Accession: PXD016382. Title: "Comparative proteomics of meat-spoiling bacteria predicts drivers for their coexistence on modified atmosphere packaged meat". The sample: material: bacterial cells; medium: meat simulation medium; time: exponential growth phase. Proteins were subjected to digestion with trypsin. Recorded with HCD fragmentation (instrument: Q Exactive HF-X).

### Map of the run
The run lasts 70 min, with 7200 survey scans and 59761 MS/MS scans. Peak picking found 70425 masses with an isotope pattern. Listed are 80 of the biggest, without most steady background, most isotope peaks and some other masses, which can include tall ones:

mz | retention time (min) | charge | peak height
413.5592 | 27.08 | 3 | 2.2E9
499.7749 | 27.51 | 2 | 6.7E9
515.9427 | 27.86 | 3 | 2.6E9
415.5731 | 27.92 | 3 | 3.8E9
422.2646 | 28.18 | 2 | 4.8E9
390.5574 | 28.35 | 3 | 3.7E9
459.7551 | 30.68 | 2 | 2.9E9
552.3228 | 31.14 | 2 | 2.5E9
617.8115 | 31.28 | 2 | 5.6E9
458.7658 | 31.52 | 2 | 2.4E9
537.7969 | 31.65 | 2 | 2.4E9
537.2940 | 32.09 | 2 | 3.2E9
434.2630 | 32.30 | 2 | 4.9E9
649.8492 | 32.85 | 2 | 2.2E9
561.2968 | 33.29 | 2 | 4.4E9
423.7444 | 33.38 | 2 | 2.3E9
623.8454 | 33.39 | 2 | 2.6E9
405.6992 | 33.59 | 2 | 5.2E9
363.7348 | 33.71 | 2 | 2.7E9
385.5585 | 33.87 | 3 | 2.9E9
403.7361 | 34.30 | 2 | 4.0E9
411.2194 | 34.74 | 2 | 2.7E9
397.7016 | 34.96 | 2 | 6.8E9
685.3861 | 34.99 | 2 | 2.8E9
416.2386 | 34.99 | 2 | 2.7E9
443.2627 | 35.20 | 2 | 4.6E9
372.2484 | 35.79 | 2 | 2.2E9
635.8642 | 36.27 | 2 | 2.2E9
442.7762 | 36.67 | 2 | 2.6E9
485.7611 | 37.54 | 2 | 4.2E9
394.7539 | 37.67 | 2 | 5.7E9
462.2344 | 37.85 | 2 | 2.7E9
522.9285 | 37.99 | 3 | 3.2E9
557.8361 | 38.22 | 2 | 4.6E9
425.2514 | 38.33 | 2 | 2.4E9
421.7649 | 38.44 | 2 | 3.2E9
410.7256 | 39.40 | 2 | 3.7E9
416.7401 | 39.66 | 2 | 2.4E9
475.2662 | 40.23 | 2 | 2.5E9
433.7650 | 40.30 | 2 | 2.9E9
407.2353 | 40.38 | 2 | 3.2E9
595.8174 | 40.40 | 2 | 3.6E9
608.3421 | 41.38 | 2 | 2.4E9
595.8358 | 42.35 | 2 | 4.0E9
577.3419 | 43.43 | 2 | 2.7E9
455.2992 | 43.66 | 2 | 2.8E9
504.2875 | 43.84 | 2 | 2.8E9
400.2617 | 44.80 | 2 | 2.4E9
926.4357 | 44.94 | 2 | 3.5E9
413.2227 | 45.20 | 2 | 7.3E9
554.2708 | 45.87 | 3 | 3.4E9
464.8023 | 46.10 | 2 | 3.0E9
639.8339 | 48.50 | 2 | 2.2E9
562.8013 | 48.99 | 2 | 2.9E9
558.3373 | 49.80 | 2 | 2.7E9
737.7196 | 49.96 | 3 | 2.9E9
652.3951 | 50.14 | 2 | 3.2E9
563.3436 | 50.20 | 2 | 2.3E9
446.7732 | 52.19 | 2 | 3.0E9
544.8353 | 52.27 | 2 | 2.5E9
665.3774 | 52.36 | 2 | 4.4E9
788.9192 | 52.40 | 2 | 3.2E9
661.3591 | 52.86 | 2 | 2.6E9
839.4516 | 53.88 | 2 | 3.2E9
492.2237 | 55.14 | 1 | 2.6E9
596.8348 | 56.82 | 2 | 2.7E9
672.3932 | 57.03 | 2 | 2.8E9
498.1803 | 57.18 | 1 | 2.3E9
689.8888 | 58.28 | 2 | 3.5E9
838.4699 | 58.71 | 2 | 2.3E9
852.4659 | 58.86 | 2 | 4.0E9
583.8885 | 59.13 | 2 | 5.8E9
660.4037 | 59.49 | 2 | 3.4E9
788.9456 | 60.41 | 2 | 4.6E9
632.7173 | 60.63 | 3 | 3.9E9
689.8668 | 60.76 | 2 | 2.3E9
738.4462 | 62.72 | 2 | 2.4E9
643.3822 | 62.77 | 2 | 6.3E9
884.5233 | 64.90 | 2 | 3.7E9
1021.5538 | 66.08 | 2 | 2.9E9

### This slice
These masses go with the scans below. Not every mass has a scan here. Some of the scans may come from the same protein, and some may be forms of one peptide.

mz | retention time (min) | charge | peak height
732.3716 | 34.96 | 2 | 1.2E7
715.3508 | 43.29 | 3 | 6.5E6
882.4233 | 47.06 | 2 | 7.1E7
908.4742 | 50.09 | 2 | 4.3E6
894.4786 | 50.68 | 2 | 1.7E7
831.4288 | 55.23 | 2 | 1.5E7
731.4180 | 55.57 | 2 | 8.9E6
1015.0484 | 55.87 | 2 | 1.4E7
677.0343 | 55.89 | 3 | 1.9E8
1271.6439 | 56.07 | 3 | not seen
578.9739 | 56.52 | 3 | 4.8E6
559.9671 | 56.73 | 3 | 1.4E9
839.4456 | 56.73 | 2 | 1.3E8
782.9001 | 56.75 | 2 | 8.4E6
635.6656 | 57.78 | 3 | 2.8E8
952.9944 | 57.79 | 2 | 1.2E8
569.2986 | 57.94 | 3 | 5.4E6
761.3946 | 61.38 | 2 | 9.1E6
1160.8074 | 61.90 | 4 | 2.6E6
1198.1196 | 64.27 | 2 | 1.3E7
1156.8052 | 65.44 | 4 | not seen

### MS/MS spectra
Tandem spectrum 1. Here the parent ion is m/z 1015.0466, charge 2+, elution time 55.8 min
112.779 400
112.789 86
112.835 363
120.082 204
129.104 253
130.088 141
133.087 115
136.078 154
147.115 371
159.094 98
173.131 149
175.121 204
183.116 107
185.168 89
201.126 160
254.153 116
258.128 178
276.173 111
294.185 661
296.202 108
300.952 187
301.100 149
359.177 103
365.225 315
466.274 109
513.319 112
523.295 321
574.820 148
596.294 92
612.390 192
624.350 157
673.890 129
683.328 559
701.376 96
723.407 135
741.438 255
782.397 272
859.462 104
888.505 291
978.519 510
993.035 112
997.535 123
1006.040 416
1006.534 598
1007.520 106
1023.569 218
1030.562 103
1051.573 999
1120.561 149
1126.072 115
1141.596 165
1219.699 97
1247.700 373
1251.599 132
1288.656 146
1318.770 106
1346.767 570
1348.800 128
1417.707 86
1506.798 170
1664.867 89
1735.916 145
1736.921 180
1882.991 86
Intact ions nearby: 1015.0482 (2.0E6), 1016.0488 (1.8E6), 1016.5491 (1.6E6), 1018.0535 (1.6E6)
Hits:
1) RATLAVEFYPVVC[Carbamidomethyl]GTAFK, 99%
Protein: Elongation factor G (fusA, A0A1D2JVD7)
Fragment assignments:
ion	m/z
y1 +K	147.115
y2 +F	294.185
y3 +A	365.225
y4 +T	466.274
y5 +G	523.295
y6 +C[Carbamidomethyl]	683.328
y7 +V	782.397
y9 +PV	978.519
y10 +Y	1141.596
y11 +F	1288.656
y12 +E	1417.707
b5	513.319
b6 +V	612.390
b7 +E	741.438
b8 +F	888.505
b9 +Y	1051.573
b10^2 +P	574.820
b11 +V	1247.700
b11^2	624.350
b12 +V	1346.767
b12^2	673.890
b13 +C[Carbamidomethyl]	1506.798
b15 +GT	1664.867
b16 +A	1735.916
b17 +F	1882.991
y1-H2O	129.104
y1-NH3	130.088
y2-H2O	276.173
b16-H2O^2	859.462
a11	1219.699
a12	1318.770
precursor-H2O^2	1006.040
precursor-NH3^2	1006.534
int PVV	296.202
int VVC[Carbamidomethyl]	359.177
imm(F)	120.082
imm(Y)	136.078
b16 iso1	1736.921

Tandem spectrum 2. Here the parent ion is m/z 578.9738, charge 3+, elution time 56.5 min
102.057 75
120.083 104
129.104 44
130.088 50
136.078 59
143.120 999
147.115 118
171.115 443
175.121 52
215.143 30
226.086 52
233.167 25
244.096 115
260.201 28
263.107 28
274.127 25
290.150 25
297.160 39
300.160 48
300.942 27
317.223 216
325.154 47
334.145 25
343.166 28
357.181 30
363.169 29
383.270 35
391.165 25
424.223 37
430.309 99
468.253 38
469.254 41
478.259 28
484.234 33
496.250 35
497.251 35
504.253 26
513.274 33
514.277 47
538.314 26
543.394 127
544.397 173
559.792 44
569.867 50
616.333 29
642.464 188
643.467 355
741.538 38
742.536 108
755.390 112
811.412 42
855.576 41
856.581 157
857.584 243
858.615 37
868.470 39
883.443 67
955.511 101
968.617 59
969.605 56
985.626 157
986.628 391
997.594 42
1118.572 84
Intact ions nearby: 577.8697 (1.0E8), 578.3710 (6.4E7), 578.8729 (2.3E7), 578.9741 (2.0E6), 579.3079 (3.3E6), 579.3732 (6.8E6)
Hits:
1) IGADFLYSLGTLH[Carbamidomethyl]DR, 75%
2) none of these, 25%
Protein: Elongation factor G (fusA, A0A1D2JVD7), if the peptide is right
Fragment assignments:
ion	m/z
y1 +R	175.121
y2 +D	290.150
y3 +H[Carbamidomethyl]	484.234
y6 +GTL	755.390
y7 +L	868.470
y8 +S	955.511
y8^2	478.259
y9 +Y	1118.572
y9^2	559.792
y10^2 +L	616.333
y14^2	811.412
b2 +IG	171.115
b4 +AD	357.181
b5 +F	504.253
y8-H2O^2	469.254
a2	143.120
int GAD	244.096
int ADF	334.145
int GADF	391.165
imm(F)	120.083
imm(Y)	136.078

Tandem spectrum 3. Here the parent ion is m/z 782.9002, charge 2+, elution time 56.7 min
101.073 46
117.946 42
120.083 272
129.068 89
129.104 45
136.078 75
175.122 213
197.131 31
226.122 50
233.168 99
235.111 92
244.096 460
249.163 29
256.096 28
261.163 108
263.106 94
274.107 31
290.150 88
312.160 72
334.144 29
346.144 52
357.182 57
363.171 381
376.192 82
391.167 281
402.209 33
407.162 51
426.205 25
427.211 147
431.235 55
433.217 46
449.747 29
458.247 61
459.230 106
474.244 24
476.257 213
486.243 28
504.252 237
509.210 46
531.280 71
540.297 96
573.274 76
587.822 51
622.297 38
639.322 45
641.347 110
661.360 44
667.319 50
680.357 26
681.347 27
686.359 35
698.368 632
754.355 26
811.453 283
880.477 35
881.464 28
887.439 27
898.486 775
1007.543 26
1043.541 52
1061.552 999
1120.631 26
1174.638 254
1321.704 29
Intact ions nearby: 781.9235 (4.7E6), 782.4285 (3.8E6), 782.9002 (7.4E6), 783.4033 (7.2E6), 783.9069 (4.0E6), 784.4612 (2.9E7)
Hits:
1) GADFLYSLGTLHDR, 99%
Protein: Elongation factor G (fusA, A0A1D2JVD7)
Fragment assignments:
ion	m/z
y1 +R	175.122
y2 +D	290.150
y3 +H	427.211
y4 +L	540.297
y5 +T	641.347
y6 +G	698.368
y7 +L	811.453
y8 +S	898.486
y8^2	449.747
y9 +Y	1061.552
y9^2	531.280
y10 +L	1174.638
y10^2	587.822
y11 +F	1321.704
y11^2	661.360
b2 +GA	129.068
b3 +D	244.096
b4 +F	391.167
b5 +L	504.252
b6 +Y	667.319
b7 +S	754.355
y6-H2O	680.357
y6-NH3	681.347
y8-H2O	880.477
y8-NH3	881.464
y9-H2O	1043.541
b5-H2O	486.243
a2	101.073
a4	363.171
a5	476.257
a6	639.322
int FL-CO	233.168
int DF-CO	235.111
int FL	261.163
int DF	263.106
int ADF	334.144
int DFL	376.192
imm(F)	120.083
imm(Y)	136.078

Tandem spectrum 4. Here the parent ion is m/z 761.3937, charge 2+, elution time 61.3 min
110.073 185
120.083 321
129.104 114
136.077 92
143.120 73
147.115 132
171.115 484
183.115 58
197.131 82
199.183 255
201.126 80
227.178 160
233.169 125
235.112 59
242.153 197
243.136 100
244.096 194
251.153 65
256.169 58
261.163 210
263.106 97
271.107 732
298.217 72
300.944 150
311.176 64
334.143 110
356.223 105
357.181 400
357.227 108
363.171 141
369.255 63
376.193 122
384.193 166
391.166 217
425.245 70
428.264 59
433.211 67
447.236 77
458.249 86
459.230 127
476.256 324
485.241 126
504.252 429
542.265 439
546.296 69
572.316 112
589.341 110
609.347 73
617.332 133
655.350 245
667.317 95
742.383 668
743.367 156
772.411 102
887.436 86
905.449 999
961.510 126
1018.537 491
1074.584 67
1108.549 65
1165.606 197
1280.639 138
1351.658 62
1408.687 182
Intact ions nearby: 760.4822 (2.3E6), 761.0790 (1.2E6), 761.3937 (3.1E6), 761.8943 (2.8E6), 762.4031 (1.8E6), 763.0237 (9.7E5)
Hits:
1) IGADFLYSLGTLHD, 99%
Protein: Elongation factor G (fusA, A0A1D2JVD7)
Fragment assignments:
ion	m/z
y2 +HD	271.107
y3 +L	384.193
y4 +T	485.241
y5 +G	542.265
y6 +L	655.350
y7 +S	742.383
y8 +Y	905.449
y9 +L	1018.537
y10 +F	1165.606
y11 +D	1280.639
y13 +GA	1408.687
b2 +IG	171.115
b3 +A	242.153
b4 +D	357.181
b5 +F	504.252
b6 +L	617.332
y8-H2O	887.436
a2	143.120
a5	476.256
a6	589.341
int SL-H2O	183.115
int SL	201.126
int FL-CO	233.169
int DF-CO	235.112
int GAD	244.096
int LH	251.153
int FL	261.163
int DF	263.106
int ADF	334.143
int DFL	376.193
int GADF	391.166
imm(H)	110.073
imm(F)	120.083
imm(Y)	136.077

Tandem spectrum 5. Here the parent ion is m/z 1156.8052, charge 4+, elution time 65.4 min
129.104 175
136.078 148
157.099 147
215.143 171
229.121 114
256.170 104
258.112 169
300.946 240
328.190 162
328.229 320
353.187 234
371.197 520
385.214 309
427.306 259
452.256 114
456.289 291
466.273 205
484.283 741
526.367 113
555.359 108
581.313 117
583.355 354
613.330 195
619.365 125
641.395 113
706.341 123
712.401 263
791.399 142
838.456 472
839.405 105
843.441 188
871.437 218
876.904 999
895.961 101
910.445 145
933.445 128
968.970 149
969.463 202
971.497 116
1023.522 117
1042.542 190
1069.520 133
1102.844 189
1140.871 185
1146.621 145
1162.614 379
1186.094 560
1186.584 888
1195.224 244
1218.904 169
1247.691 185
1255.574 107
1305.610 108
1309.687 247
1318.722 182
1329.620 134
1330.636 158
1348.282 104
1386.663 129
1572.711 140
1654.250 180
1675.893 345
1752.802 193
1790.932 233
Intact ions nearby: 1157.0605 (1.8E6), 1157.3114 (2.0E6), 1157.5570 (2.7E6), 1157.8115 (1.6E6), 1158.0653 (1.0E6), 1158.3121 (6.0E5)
Hits:
1) GVVDLVEMQAYLYENELGDDPHTVAIPEDMQELAEEYRDK, 90%
Protein: Elongation factor G (fusA, A0A1D2JVD7)
Fragment assignments:
ion	m/z
y4	581.313
y6 +EE	839.405
y7 +A	910.445
y8 +L	1023.522
y11^2 +MQE	706.341
y14 +PED	1752.802
y14^2	876.904
y15^2 +I	933.445
y16^2 +A	968.970
y20^2	1186.094
y23^2 +GDD	1329.620
y28^3	1102.844
b2 +GV	157.099
b3 +V	256.170
b4 +D	371.197
b5 +L	484.283
b6 +V	583.355
b7 +E	712.401
b8 +M	843.441
b9 +Q	971.497
b10 +A	1042.542
b4-H2O	353.187
b5-H2O	466.273
a2	129.104
a5	456.289
a6	555.359
int VDL	328.190
int PHTVAI	619.365
imm(Y)	136.078
y16^2 iso1	969.463

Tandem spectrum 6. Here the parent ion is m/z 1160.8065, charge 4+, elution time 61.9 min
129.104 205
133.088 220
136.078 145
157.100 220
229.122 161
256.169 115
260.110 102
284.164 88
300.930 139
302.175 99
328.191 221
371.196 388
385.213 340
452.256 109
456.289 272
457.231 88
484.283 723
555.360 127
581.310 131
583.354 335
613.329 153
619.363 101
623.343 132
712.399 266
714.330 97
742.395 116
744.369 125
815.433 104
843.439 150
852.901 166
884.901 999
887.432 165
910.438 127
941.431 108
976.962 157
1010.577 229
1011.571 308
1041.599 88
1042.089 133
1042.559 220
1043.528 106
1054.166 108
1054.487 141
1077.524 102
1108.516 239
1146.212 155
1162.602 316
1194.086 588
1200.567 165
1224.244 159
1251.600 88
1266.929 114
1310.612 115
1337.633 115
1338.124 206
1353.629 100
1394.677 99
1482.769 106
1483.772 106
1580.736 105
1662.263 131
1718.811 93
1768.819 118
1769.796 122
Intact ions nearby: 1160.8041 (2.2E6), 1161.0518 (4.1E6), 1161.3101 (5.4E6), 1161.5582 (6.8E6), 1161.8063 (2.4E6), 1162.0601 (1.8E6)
Against scan 5, the neutral mass is about 16.01 Da heavier. Shared peaks include that scan's b3, b4, b5, b6, b7, b8, y4 and y7. Moved by the same mass, divided by the ion's charge: scan 5's y11^2 to 714.330, y14^2 to 884.901, y16^2 to 976.962, y20^2 to 1194.086, y23^2 to 1337.633.
Hits:
1) GVVDLVEMQAYLYENELGDDPHTVAIPEDM[Oxidation]QELAEEYRDK, 90%
Protein: Elongation factor G (fusA, A0A1D2JVD7)
Fragment assignments:
ion	m/z
y4	581.310
y7 +AEE	910.438
y11^2	714.330
y14^2 +PED	884.901
y16^2 +AI	976.962
y20^2	1194.086
y21^2 +D	1251.600
y23^2 +GD	1337.633
b2 +GV	157.100
b3 +V	256.169
b4 +D	371.196
b5 +L	484.283
b6 +V	583.354
b7 +E	712.399
b8 +M	843.439
y14-CH4SO^2	852.901
a2	129.104
a5	456.289
a6	555.360
int DL	229.122
int MQ	260.110
int VDL	328.191
int PHTVAI	619.363
imm(Y)	136.078
y23^2 iso1	1338.124

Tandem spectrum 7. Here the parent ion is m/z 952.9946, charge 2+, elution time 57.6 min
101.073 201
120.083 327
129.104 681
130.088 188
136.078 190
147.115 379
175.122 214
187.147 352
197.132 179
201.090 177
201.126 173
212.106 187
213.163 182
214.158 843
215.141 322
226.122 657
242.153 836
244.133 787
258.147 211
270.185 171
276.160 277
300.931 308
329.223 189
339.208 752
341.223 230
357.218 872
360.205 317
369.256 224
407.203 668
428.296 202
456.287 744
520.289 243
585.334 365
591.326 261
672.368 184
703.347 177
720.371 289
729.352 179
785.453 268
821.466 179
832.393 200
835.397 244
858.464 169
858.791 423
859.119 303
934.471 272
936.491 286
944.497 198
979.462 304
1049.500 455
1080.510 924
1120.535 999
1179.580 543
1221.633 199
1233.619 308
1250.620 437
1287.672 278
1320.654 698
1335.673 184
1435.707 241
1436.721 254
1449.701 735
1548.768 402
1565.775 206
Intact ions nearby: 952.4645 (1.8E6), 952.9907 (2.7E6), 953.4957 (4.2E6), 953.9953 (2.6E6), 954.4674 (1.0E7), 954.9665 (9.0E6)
Hits:
1) DKLVESIADVDEAIMEK, 99%
Protein: Elongation factor G (fusA, A0A1D2JVD7)
Fragment assignments:
ion	m/z
y1 +K	147.115
y2 +E	276.160
y3 +M	407.203
y4 +I	520.289
y5 +A	591.326
y6 +E	720.371
y7 +D	835.397
y8 +V	934.471
y9 +D	1049.500
y10 +A	1120.535
y11 +I	1233.619
y12 +S	1320.654
y13 +E	1449.701
y14 +V	1548.768
b2 +DK	244.133
b3 +L	357.218
b4 +V	456.287
b5 +E	585.334
b6 +S	672.368
b7 +I	785.453
y1-H2O	129.104
y1-NH3	130.088
y2-H2O	258.147
y6-NH3	703.347
b2-H2O	226.122
b3-H2O	339.208
a3	329.223
a4	428.296
int EA	201.090
int SI	201.126
int LV	213.163

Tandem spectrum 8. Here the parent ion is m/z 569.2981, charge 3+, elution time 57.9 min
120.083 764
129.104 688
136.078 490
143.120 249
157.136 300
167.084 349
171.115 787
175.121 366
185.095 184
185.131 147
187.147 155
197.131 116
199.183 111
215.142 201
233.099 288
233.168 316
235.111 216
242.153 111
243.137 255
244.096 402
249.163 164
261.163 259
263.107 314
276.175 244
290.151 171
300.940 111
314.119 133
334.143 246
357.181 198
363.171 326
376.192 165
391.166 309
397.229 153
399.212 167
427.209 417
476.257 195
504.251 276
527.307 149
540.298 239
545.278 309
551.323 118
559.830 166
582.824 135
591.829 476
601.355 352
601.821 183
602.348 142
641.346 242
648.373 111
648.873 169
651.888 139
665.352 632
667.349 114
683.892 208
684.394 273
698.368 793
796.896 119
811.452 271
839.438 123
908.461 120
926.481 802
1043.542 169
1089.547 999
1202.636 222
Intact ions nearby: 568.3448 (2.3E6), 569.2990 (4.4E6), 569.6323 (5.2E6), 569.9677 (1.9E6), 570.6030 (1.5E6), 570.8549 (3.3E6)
Relative to scan 3, this peptide measures about 141.09 Da heavier. Recurring here: that scan's y1, y2, y3, y4, y5, y6 and y7. Shifted by that mass, divided by the ion's charge: that scan's y9 to 1202.636 (y10 here), y9^2 to 601.821 (y10^2 here).
Hits:
1) IGADFLYS[Formyl]LGTLHDR, 90%
Protein: Elongation factor G (fusA, A0A1D2JVD7)
Fragment assignments:
ion	m/z
y1 +R	175.121
y2 +D	290.151
y3 +H	427.209
y4 +L	540.298
y5 +T	641.346
y6 +G	698.368
y7 +L	811.452
y8 +S[Formyl]	926.481
y9 +Y	1089.547
y9^2	545.278
y10 +L	1202.636
y10^2	601.821
y14^2	796.896
b2 +IG	171.115
b3 +A	242.153
b4 +D	357.181
b5 +F	504.251
y7-H2O^2	397.229
a2	143.120
a5	476.257
int TL-CO	187.147
int TL-H2O	197.131
int TL	215.142
int FL-CO	233.168
int DF-CO	235.111
int GAD	244.096
int FL	261.163
int DF	263.107
int ADF	334.143
int DFL	376.192
int GADF	391.166
imm(F)	120.083
imm(Y)	136.078

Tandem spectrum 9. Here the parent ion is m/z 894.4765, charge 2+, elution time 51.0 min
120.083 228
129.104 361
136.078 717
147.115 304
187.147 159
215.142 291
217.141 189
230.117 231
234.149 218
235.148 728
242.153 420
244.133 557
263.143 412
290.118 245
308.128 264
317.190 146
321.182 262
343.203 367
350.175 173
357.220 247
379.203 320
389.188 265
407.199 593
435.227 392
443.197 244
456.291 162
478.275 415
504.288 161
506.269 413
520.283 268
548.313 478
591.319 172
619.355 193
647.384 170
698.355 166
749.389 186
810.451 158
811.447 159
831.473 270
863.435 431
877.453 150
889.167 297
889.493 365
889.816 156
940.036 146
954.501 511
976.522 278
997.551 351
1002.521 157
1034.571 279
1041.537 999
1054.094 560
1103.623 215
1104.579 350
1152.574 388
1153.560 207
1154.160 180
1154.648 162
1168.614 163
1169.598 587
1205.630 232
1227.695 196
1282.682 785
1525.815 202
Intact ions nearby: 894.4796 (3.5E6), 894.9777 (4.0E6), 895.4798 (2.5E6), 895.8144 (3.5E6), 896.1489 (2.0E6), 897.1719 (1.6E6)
Hits:
1) VYSGVLQSGSYVLNSSK, 99%
Protein: Elongation factor G (fusA, A0A1D2JVD7)
Fragment assignments:
ion	m/z
y1 +K	147.115
y2 +S	234.149
y3 +S	321.182
y4 +N	435.227
y5 +L	548.313
y6 +V	647.384
y7 +Y	810.451
y9 +GS	954.501
y10 +S	1041.537
y11 +Q	1169.598
y12 +L	1282.682
y15 +SGV	1525.815
b2 +VY	263.143
b3 +S	350.175
b4 +G	407.199
b5 +V	506.269
b6 +L	619.355
y1-H2O	129.104
y11-NH3	1152.574
b4-H2O	389.188
a2	235.148
a4	379.203
a5	478.275
int LQ	242.153
int SGV	244.133
int YSG-H2O	290.118
int YSG	308.128
int SGVL	357.220
imm(Y)	136.078

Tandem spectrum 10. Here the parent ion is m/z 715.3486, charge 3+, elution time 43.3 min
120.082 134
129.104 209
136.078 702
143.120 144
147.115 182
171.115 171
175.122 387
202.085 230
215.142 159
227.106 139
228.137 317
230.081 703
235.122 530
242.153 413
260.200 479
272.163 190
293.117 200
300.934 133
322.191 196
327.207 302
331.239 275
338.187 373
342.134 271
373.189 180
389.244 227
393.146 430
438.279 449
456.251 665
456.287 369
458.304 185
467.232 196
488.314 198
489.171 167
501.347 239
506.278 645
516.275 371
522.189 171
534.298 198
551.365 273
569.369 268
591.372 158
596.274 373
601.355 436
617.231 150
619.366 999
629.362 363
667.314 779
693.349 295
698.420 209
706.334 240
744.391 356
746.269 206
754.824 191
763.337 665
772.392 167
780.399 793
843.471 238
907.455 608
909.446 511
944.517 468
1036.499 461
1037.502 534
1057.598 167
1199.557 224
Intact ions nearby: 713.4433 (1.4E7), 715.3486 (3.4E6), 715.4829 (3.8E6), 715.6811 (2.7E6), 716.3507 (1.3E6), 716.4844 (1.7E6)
Hits:
1) PHTVAIPEDM[Oxidation]QELAEEYR, 98%
Protein: Elongation factor G (fusA, A0A1D2JVD7)
Fragment assignments:
ion	m/z
y1 +R	175.122
y2 +Y	338.187
y3 +E	467.232
y4 +E	596.274
y5 +A	667.314
y6 +L	780.399
y7 +E	909.446
y8 +Q	1037.502
y12^2	763.337
b2 +PH	235.122
b5 +TVA	506.278
b6 +I	619.366
y12-NH3^2	754.824
b6-H2O	601.355
a6	591.372
int TVA	272.163
int PED	342.134
int PEDM[Oxidation]	489.171
int PEDM[Oxidation]Q	617.231
imm(Y)	136.078

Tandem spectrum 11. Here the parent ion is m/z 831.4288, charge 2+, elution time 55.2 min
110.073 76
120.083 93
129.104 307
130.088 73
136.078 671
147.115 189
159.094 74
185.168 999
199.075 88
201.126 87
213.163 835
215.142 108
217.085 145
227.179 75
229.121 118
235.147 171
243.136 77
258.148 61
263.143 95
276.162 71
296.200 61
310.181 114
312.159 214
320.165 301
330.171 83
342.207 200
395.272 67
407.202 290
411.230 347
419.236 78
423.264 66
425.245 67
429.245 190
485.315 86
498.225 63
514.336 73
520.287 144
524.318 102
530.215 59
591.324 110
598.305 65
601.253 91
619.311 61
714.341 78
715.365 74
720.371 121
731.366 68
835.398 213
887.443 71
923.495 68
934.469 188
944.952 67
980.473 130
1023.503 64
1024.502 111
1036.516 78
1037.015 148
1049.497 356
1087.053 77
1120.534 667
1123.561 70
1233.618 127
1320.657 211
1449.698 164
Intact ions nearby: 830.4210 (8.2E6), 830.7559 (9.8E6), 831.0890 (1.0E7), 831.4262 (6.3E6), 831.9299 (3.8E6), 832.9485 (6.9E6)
Compared with scan 7, the neutral mass is about 243.13 Da lighter. Shared peaks include scan 7's y6, y7, y8, y9, y10, y11, y12 and y13. Moved by the same mass: that scan's b4 to 213.163 (b2 here), b5 to 342.207 (b3 here), b6 to 429.245 (b4 here).
Hits:
1) LVESIADVDEAIMEK, 99%
Protein: Elongation factor G (fusA, A0A1D2JVD7)
Fragment assignments:
ion	m/z
y1 +K	147.115
y2 +E	276.162
y3 +M	407.202
y4 +I	520.287
y5 +A	591.324
y6 +E	720.371
y7 +D	835.398
y8 +V	934.469
y9 +D	1049.497
y10 +A	1120.534
y11 +I	1233.618
y12 +S	1320.657
y13 +E	1449.698
b2 +LV	213.163
b3 +E	342.207
b4 +S	429.245
y1-H2O	129.104
y1-NH3	130.088
y2-H2O	258.148
b4-H2O	411.230
b5-H2O	524.318
a2	185.168
int ES-H2O	199.075
int SI	201.126
int ES	217.085
int VE	229.121
int ESI-H2O	312.159
int ESI	330.171

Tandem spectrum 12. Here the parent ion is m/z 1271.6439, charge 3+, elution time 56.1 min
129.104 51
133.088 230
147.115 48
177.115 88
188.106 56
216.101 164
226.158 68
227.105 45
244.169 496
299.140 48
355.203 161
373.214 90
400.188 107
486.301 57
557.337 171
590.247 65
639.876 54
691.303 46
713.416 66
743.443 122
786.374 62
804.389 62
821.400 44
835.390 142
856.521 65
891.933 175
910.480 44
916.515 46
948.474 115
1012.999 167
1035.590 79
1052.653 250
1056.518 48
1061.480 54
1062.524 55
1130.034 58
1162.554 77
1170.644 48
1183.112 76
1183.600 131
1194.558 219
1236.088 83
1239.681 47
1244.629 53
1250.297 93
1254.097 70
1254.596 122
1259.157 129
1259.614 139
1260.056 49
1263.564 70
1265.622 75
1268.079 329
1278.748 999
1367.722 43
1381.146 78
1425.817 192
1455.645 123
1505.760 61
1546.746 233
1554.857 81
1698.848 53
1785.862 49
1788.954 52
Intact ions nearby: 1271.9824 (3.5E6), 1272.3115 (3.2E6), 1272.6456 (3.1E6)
Hits:
1) NTTTGDTLC[Carbamidomethyl]DEKHPVILESM[Oxidation]EFPEPVISVAIEPK, 99%
Protein: Elongation factor G (fusA, A0A1D2JVD7)
Fragment assignments:
ion	m/z
y1 +K	147.115
y2 +P	244.169
y3 +E	373.214
y4 +I	486.301
y5 +A	557.337
y7 +SV	743.443
y8 +I	856.521
y10 +PV	1052.653
y12 +PE	1278.748
y12^2	639.876
y13 +F	1425.817
y13^2	713.416
y14 +E	1554.857
y16 +SM[Oxidation]	1788.954
y21^2	1170.644
b2 +NT	216.101
b6	590.247
b7 +T	691.303
b8 +L	804.389
b15^2	835.390
b16^2 +I	891.933
b17^2 +L	948.474
b18^2 +E	1012.999
b19^2 +S	1056.518
b20^2 +M[Oxidation]	1130.034
b21^2 +E	1194.558
b22^2 +F	1268.079
b24^2 +PE	1381.146
y1-H2O	129.104
y2-H2O	226.158
y3-H2O	355.203
b3-H2O	299.140
b4-H2O	400.188
b8-H2O	786.374
b13-H2O	1455.645
a2	188.106
precursor-H2O^3	1265.622
int PE	227.105

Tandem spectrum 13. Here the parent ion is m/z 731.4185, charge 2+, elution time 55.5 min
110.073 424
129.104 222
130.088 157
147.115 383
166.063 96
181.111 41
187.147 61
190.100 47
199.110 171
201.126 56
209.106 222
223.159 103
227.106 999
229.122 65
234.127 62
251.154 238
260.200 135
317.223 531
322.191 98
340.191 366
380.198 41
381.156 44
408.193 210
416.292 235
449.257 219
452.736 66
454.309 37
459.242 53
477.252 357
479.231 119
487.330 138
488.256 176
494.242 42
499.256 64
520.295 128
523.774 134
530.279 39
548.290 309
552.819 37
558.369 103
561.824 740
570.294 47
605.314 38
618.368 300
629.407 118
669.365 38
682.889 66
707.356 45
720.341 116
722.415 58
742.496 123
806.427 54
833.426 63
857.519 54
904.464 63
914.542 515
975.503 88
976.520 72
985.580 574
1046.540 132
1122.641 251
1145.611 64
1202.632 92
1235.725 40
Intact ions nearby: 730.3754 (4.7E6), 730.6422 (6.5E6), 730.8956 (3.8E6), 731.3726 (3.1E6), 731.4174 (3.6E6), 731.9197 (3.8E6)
Hits:
1) PEIHAGDIAAAVGLK, 99%
Protein: Elongation factor G (fusA, A0A1D2JVD7)
Fragment assignments:
ion	m/z
y1 +K	147.115
y2 +L	260.200
y3 +G	317.223
y4 +V	416.292
y5 +A	487.330
y6 +A	558.369
y7 +A	629.407
y8 +I	742.496
y9 +D	857.519
y10 +G	914.542
y11 +A	985.580
y12 +H	1122.641
y12^2	561.824
y13 +I	1235.725
y13^2	618.368
y14^2 +E	682.889
b2 +PE	227.106
b3 +I	340.191
b4 +H	477.252
b5 +A	548.290
b6 +G	605.314
b7 +D	720.341
b8 +I	833.426
b9 +A	904.464
b9^2	452.736
b10 +A	975.503
b10^2	488.256
b11 +A	1046.540
b11^2	523.774
b12 +V	1145.611
b13 +G	1202.632
y1-H2O	129.104
y1-NH3	130.088
y10-NH3^2	449.257
y12-H2O^2	552.819
b4-H2O	459.242
b5-H2O	530.279
a2	199.110
a5	520.295
precursor-H2O^2	722.415
int HA-CO	181.111
int DI-CO	201.126
int HA	209.106
int IH-CO	223.159
int DI	229.122
int IH	251.154
int IHA	322.191
int EIH	380.198
int HAGD	381.156
imm(H)	110.073

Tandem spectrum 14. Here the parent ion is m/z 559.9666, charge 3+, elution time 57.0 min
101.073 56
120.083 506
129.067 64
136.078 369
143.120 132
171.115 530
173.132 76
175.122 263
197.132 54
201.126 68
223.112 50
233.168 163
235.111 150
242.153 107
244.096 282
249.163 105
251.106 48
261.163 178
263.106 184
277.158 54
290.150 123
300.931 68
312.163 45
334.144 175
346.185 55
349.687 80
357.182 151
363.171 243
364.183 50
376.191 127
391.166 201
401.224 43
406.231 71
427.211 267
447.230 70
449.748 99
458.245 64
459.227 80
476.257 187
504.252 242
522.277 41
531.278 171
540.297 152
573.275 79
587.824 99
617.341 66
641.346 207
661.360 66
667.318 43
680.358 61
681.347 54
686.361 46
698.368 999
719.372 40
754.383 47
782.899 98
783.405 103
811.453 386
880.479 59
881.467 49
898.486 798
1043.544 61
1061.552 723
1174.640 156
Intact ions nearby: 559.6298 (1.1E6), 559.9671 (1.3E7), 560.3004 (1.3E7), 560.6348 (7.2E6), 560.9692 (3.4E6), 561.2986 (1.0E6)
Relative to scan 8, this peptide measures about 27.99 Da lighter. The peaks in common include that scan's b5, y1, y2, y3, y4, y5, y6 and y7. Shifted by that mass, divided by the ion's charge: scan 8's y8 to 898.486, y9 to 1061.552, y9^2 to 531.278, y10 to 1174.640, y10^2 to 587.824.
Hits:
1) IGADFLYSLGTLHDR, 99%
Protein: Elongation factor G (fusA, A0A1D2JVD7)
Fragment assignments:
ion	m/z
y1 +R	175.122
y2 +D	290.150
y3 +H	427.211
y4 +L	540.297
y5 +T	641.346
y6 +G	698.368
y6^2	349.687
y7 +L	811.453
y7^2	406.231
y8 +S	898.486
y8^2	449.748
y9 +Y	1061.552
y9^2	531.278
y10 +L	1174.640
y10^2	587.824
y11^2 +F	661.360
y14^2 +GAD	782.899
b2 +IG	171.115
b3 +A	242.153
b4 +D	357.182
b5 +F	504.252
b6 +L	617.341
y6-H2O	680.358
y6-NH3	681.347
y8-H2O	880.479
y8-NH3	881.467
y9-H2O	1043.544
a2	143.120
a5	476.257
int GA-CO	101.073
int GA	129.067
int SL-CO	173.132
int SL	201.126
int YS-CO	223.112
int FL-CO	233.168
int DF-CO	235.111
int GAD	244.096
int LY-CO	249.163
int YS	251.106
int FL	261.163
int DF	263.106
int LY	277.158
int ADF	334.144
int DFL	376.191
int GADF	391.166
int ADFL	447.230
imm(F)	120.083
imm(Y)	136.078
y14^2 iso1	783.405

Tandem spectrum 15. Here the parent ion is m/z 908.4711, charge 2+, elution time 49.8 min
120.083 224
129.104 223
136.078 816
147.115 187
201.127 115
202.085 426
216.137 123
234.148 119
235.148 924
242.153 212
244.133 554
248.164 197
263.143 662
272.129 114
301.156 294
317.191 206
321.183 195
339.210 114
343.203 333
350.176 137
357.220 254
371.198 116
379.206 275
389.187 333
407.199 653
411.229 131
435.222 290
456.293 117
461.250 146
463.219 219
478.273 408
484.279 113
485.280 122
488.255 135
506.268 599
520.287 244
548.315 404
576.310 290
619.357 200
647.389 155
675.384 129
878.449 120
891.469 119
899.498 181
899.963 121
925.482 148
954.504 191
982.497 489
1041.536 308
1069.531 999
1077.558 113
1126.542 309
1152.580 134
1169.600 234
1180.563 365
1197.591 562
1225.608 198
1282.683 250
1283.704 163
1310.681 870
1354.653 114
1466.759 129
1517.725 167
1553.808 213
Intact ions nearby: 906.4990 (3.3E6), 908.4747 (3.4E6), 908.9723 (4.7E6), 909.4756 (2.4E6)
Relative to scan 9, the neutral mass is about 27.99 Da heavier. Shared peaks include scan 9's b5, b6, y1, y2, y3, y4, y5 and y6. Shifted by that mass: that scan's y9 to 982.497, y10 to 1069.531, y11 to 1197.591, y12 to 1310.681, y15 to 1553.808.
Hits:
1) VYSGVLQSGS[Formyl]YVLNSSK, 80%
2) none of these, 20%
Protein: Elongation factor G (fusA, A0A1D2JVD7), if the peptide is right
Fragment assignments:
ion	m/z
y1 +K	147.115
y2 +S	234.148
y3 +S	321.183
y4 +N	435.222
y5 +L	548.315
y6 +V	647.389
y8 +S[Formyl]Y	925.482
y9 +G	982.497
y10 +S	1069.531
y11 +Q	1197.591
y12 +L	1310.681
y14 +GV	1466.759
y15 +S	1553.808
b2 +VY	263.143
b3 +S	350.176
b4 +G	407.199
b5 +V	506.268
b6 +L	619.357
b9 +QSG	891.469
y1-H2O	129.104
y2-H2O	216.137
y11-NH3	1180.563
b4-H2O	389.187
b5-H2O	488.255
a2	235.148
a4	379.206
a5	478.273
precursor-NH3^2	899.963
int NS	202.085
int LQ	242.153
int SGV	244.133
int SGVL	357.220
imm(Y)	136.078

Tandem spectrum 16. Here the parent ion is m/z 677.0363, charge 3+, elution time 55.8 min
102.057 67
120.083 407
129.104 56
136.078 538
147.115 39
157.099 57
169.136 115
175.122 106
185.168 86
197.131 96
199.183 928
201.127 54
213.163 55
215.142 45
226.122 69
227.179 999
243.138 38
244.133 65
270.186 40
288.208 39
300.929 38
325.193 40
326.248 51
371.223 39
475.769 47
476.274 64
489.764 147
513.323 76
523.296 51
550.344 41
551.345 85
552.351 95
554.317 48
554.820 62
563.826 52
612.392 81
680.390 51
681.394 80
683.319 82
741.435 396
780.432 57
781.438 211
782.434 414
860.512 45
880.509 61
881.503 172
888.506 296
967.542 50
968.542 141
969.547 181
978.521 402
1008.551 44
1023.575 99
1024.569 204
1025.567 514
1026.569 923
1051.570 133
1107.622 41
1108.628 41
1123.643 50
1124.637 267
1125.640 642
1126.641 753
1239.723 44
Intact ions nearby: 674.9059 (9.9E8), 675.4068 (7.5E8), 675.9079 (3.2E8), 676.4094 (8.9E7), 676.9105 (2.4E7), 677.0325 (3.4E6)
Same neutral mass as scan 1, at another charge and at about the same time. The peaks in common include that scan's b5, b6, b7, b8, b9, y1, y5 and y9.
Hits:
1) RATLAVEFYPVVC[Carbamidomethyl]GTAFK, 90%
Protein: Elongation factor G (fusA, A0A1D2JVD7)
Fragment assignments:
ion	m/z
y1 +K	147.115
y5	523.296
y9	978.521
y9^2	489.764
b5	513.323
b6 +V	612.392
b7 +E	741.435
b7^2	371.223
b8 +F	888.506
b9 +Y	1051.570
y1-H2O	129.104
a8	860.512
a9	1023.575
imm(E)	102.057
imm(F)	120.083
imm(Y)	136.078

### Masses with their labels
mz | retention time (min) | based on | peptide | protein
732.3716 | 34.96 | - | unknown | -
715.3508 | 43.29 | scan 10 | PHTVAIPEDM[Oxidation]QELAEEYR | fusA
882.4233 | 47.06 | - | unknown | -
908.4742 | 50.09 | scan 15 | VYSGVLQSGS[Formyl]YVLNSSK (uncertain) | fusA, if the peptide is right
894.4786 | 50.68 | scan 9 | VYSGVLQSGSYVLNSSK | fusA
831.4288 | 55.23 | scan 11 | LVESIADVDEAIMEK | fusA
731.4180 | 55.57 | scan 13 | PEIHAGDIAAAVGLK | fusA
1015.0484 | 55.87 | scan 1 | RATLAVEFYPVVC[Carbamidomethyl]GTAFK | fusA
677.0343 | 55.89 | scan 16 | RATLAVEFYPVVC[Carbamidomethyl]GTAFK | fusA
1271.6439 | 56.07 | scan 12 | NTTTGDTLC[Carbamidomethyl]DEKHPVILESM[Oxidation]EFPEPVISVAIEPK | fusA
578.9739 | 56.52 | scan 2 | IGADFLYSLGTLH[Carbamidomethyl]DR (uncertain) | fusA, if the peptide is right
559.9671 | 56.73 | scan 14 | IGADFLYSLGTLHDR | fusA
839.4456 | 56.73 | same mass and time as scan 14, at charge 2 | IGADFLYSLGTLHDR | fusA
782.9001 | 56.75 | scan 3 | GADFLYSLGTLHDR | fusA
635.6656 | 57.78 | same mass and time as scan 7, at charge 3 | DKLVESIADVDEAIMEK | fusA
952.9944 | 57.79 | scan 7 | DKLVESIADVDEAIMEK | fusA
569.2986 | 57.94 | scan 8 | IGADFLYS[Formyl]LGTLHDR | fusA
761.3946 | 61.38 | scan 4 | IGADFLYSLGTLHD | fusA
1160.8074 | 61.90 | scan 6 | GVVDLVEMQAYLYENELGDDPHTVAIPEDM[Oxidation]QELAEEYRDK | fusA
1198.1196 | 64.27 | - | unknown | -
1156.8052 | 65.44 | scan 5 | GVVDLVEMQAYLYENELGDDPHTVAIPEDMQELAEEYRDK | fusA

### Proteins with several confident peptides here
- Scans 1, 3, 4, 5, 6, 7, 8, 9, 10, 11, 12, 13, 14 and 16: 11 peptides of Elongation factor G (fusA, A0A1D2JVD7). These scans cover residues 140-154, 174-228, 246-263, 328-344 and 365-413 of its 691 residues. Scans 2 and 15 may belong here too.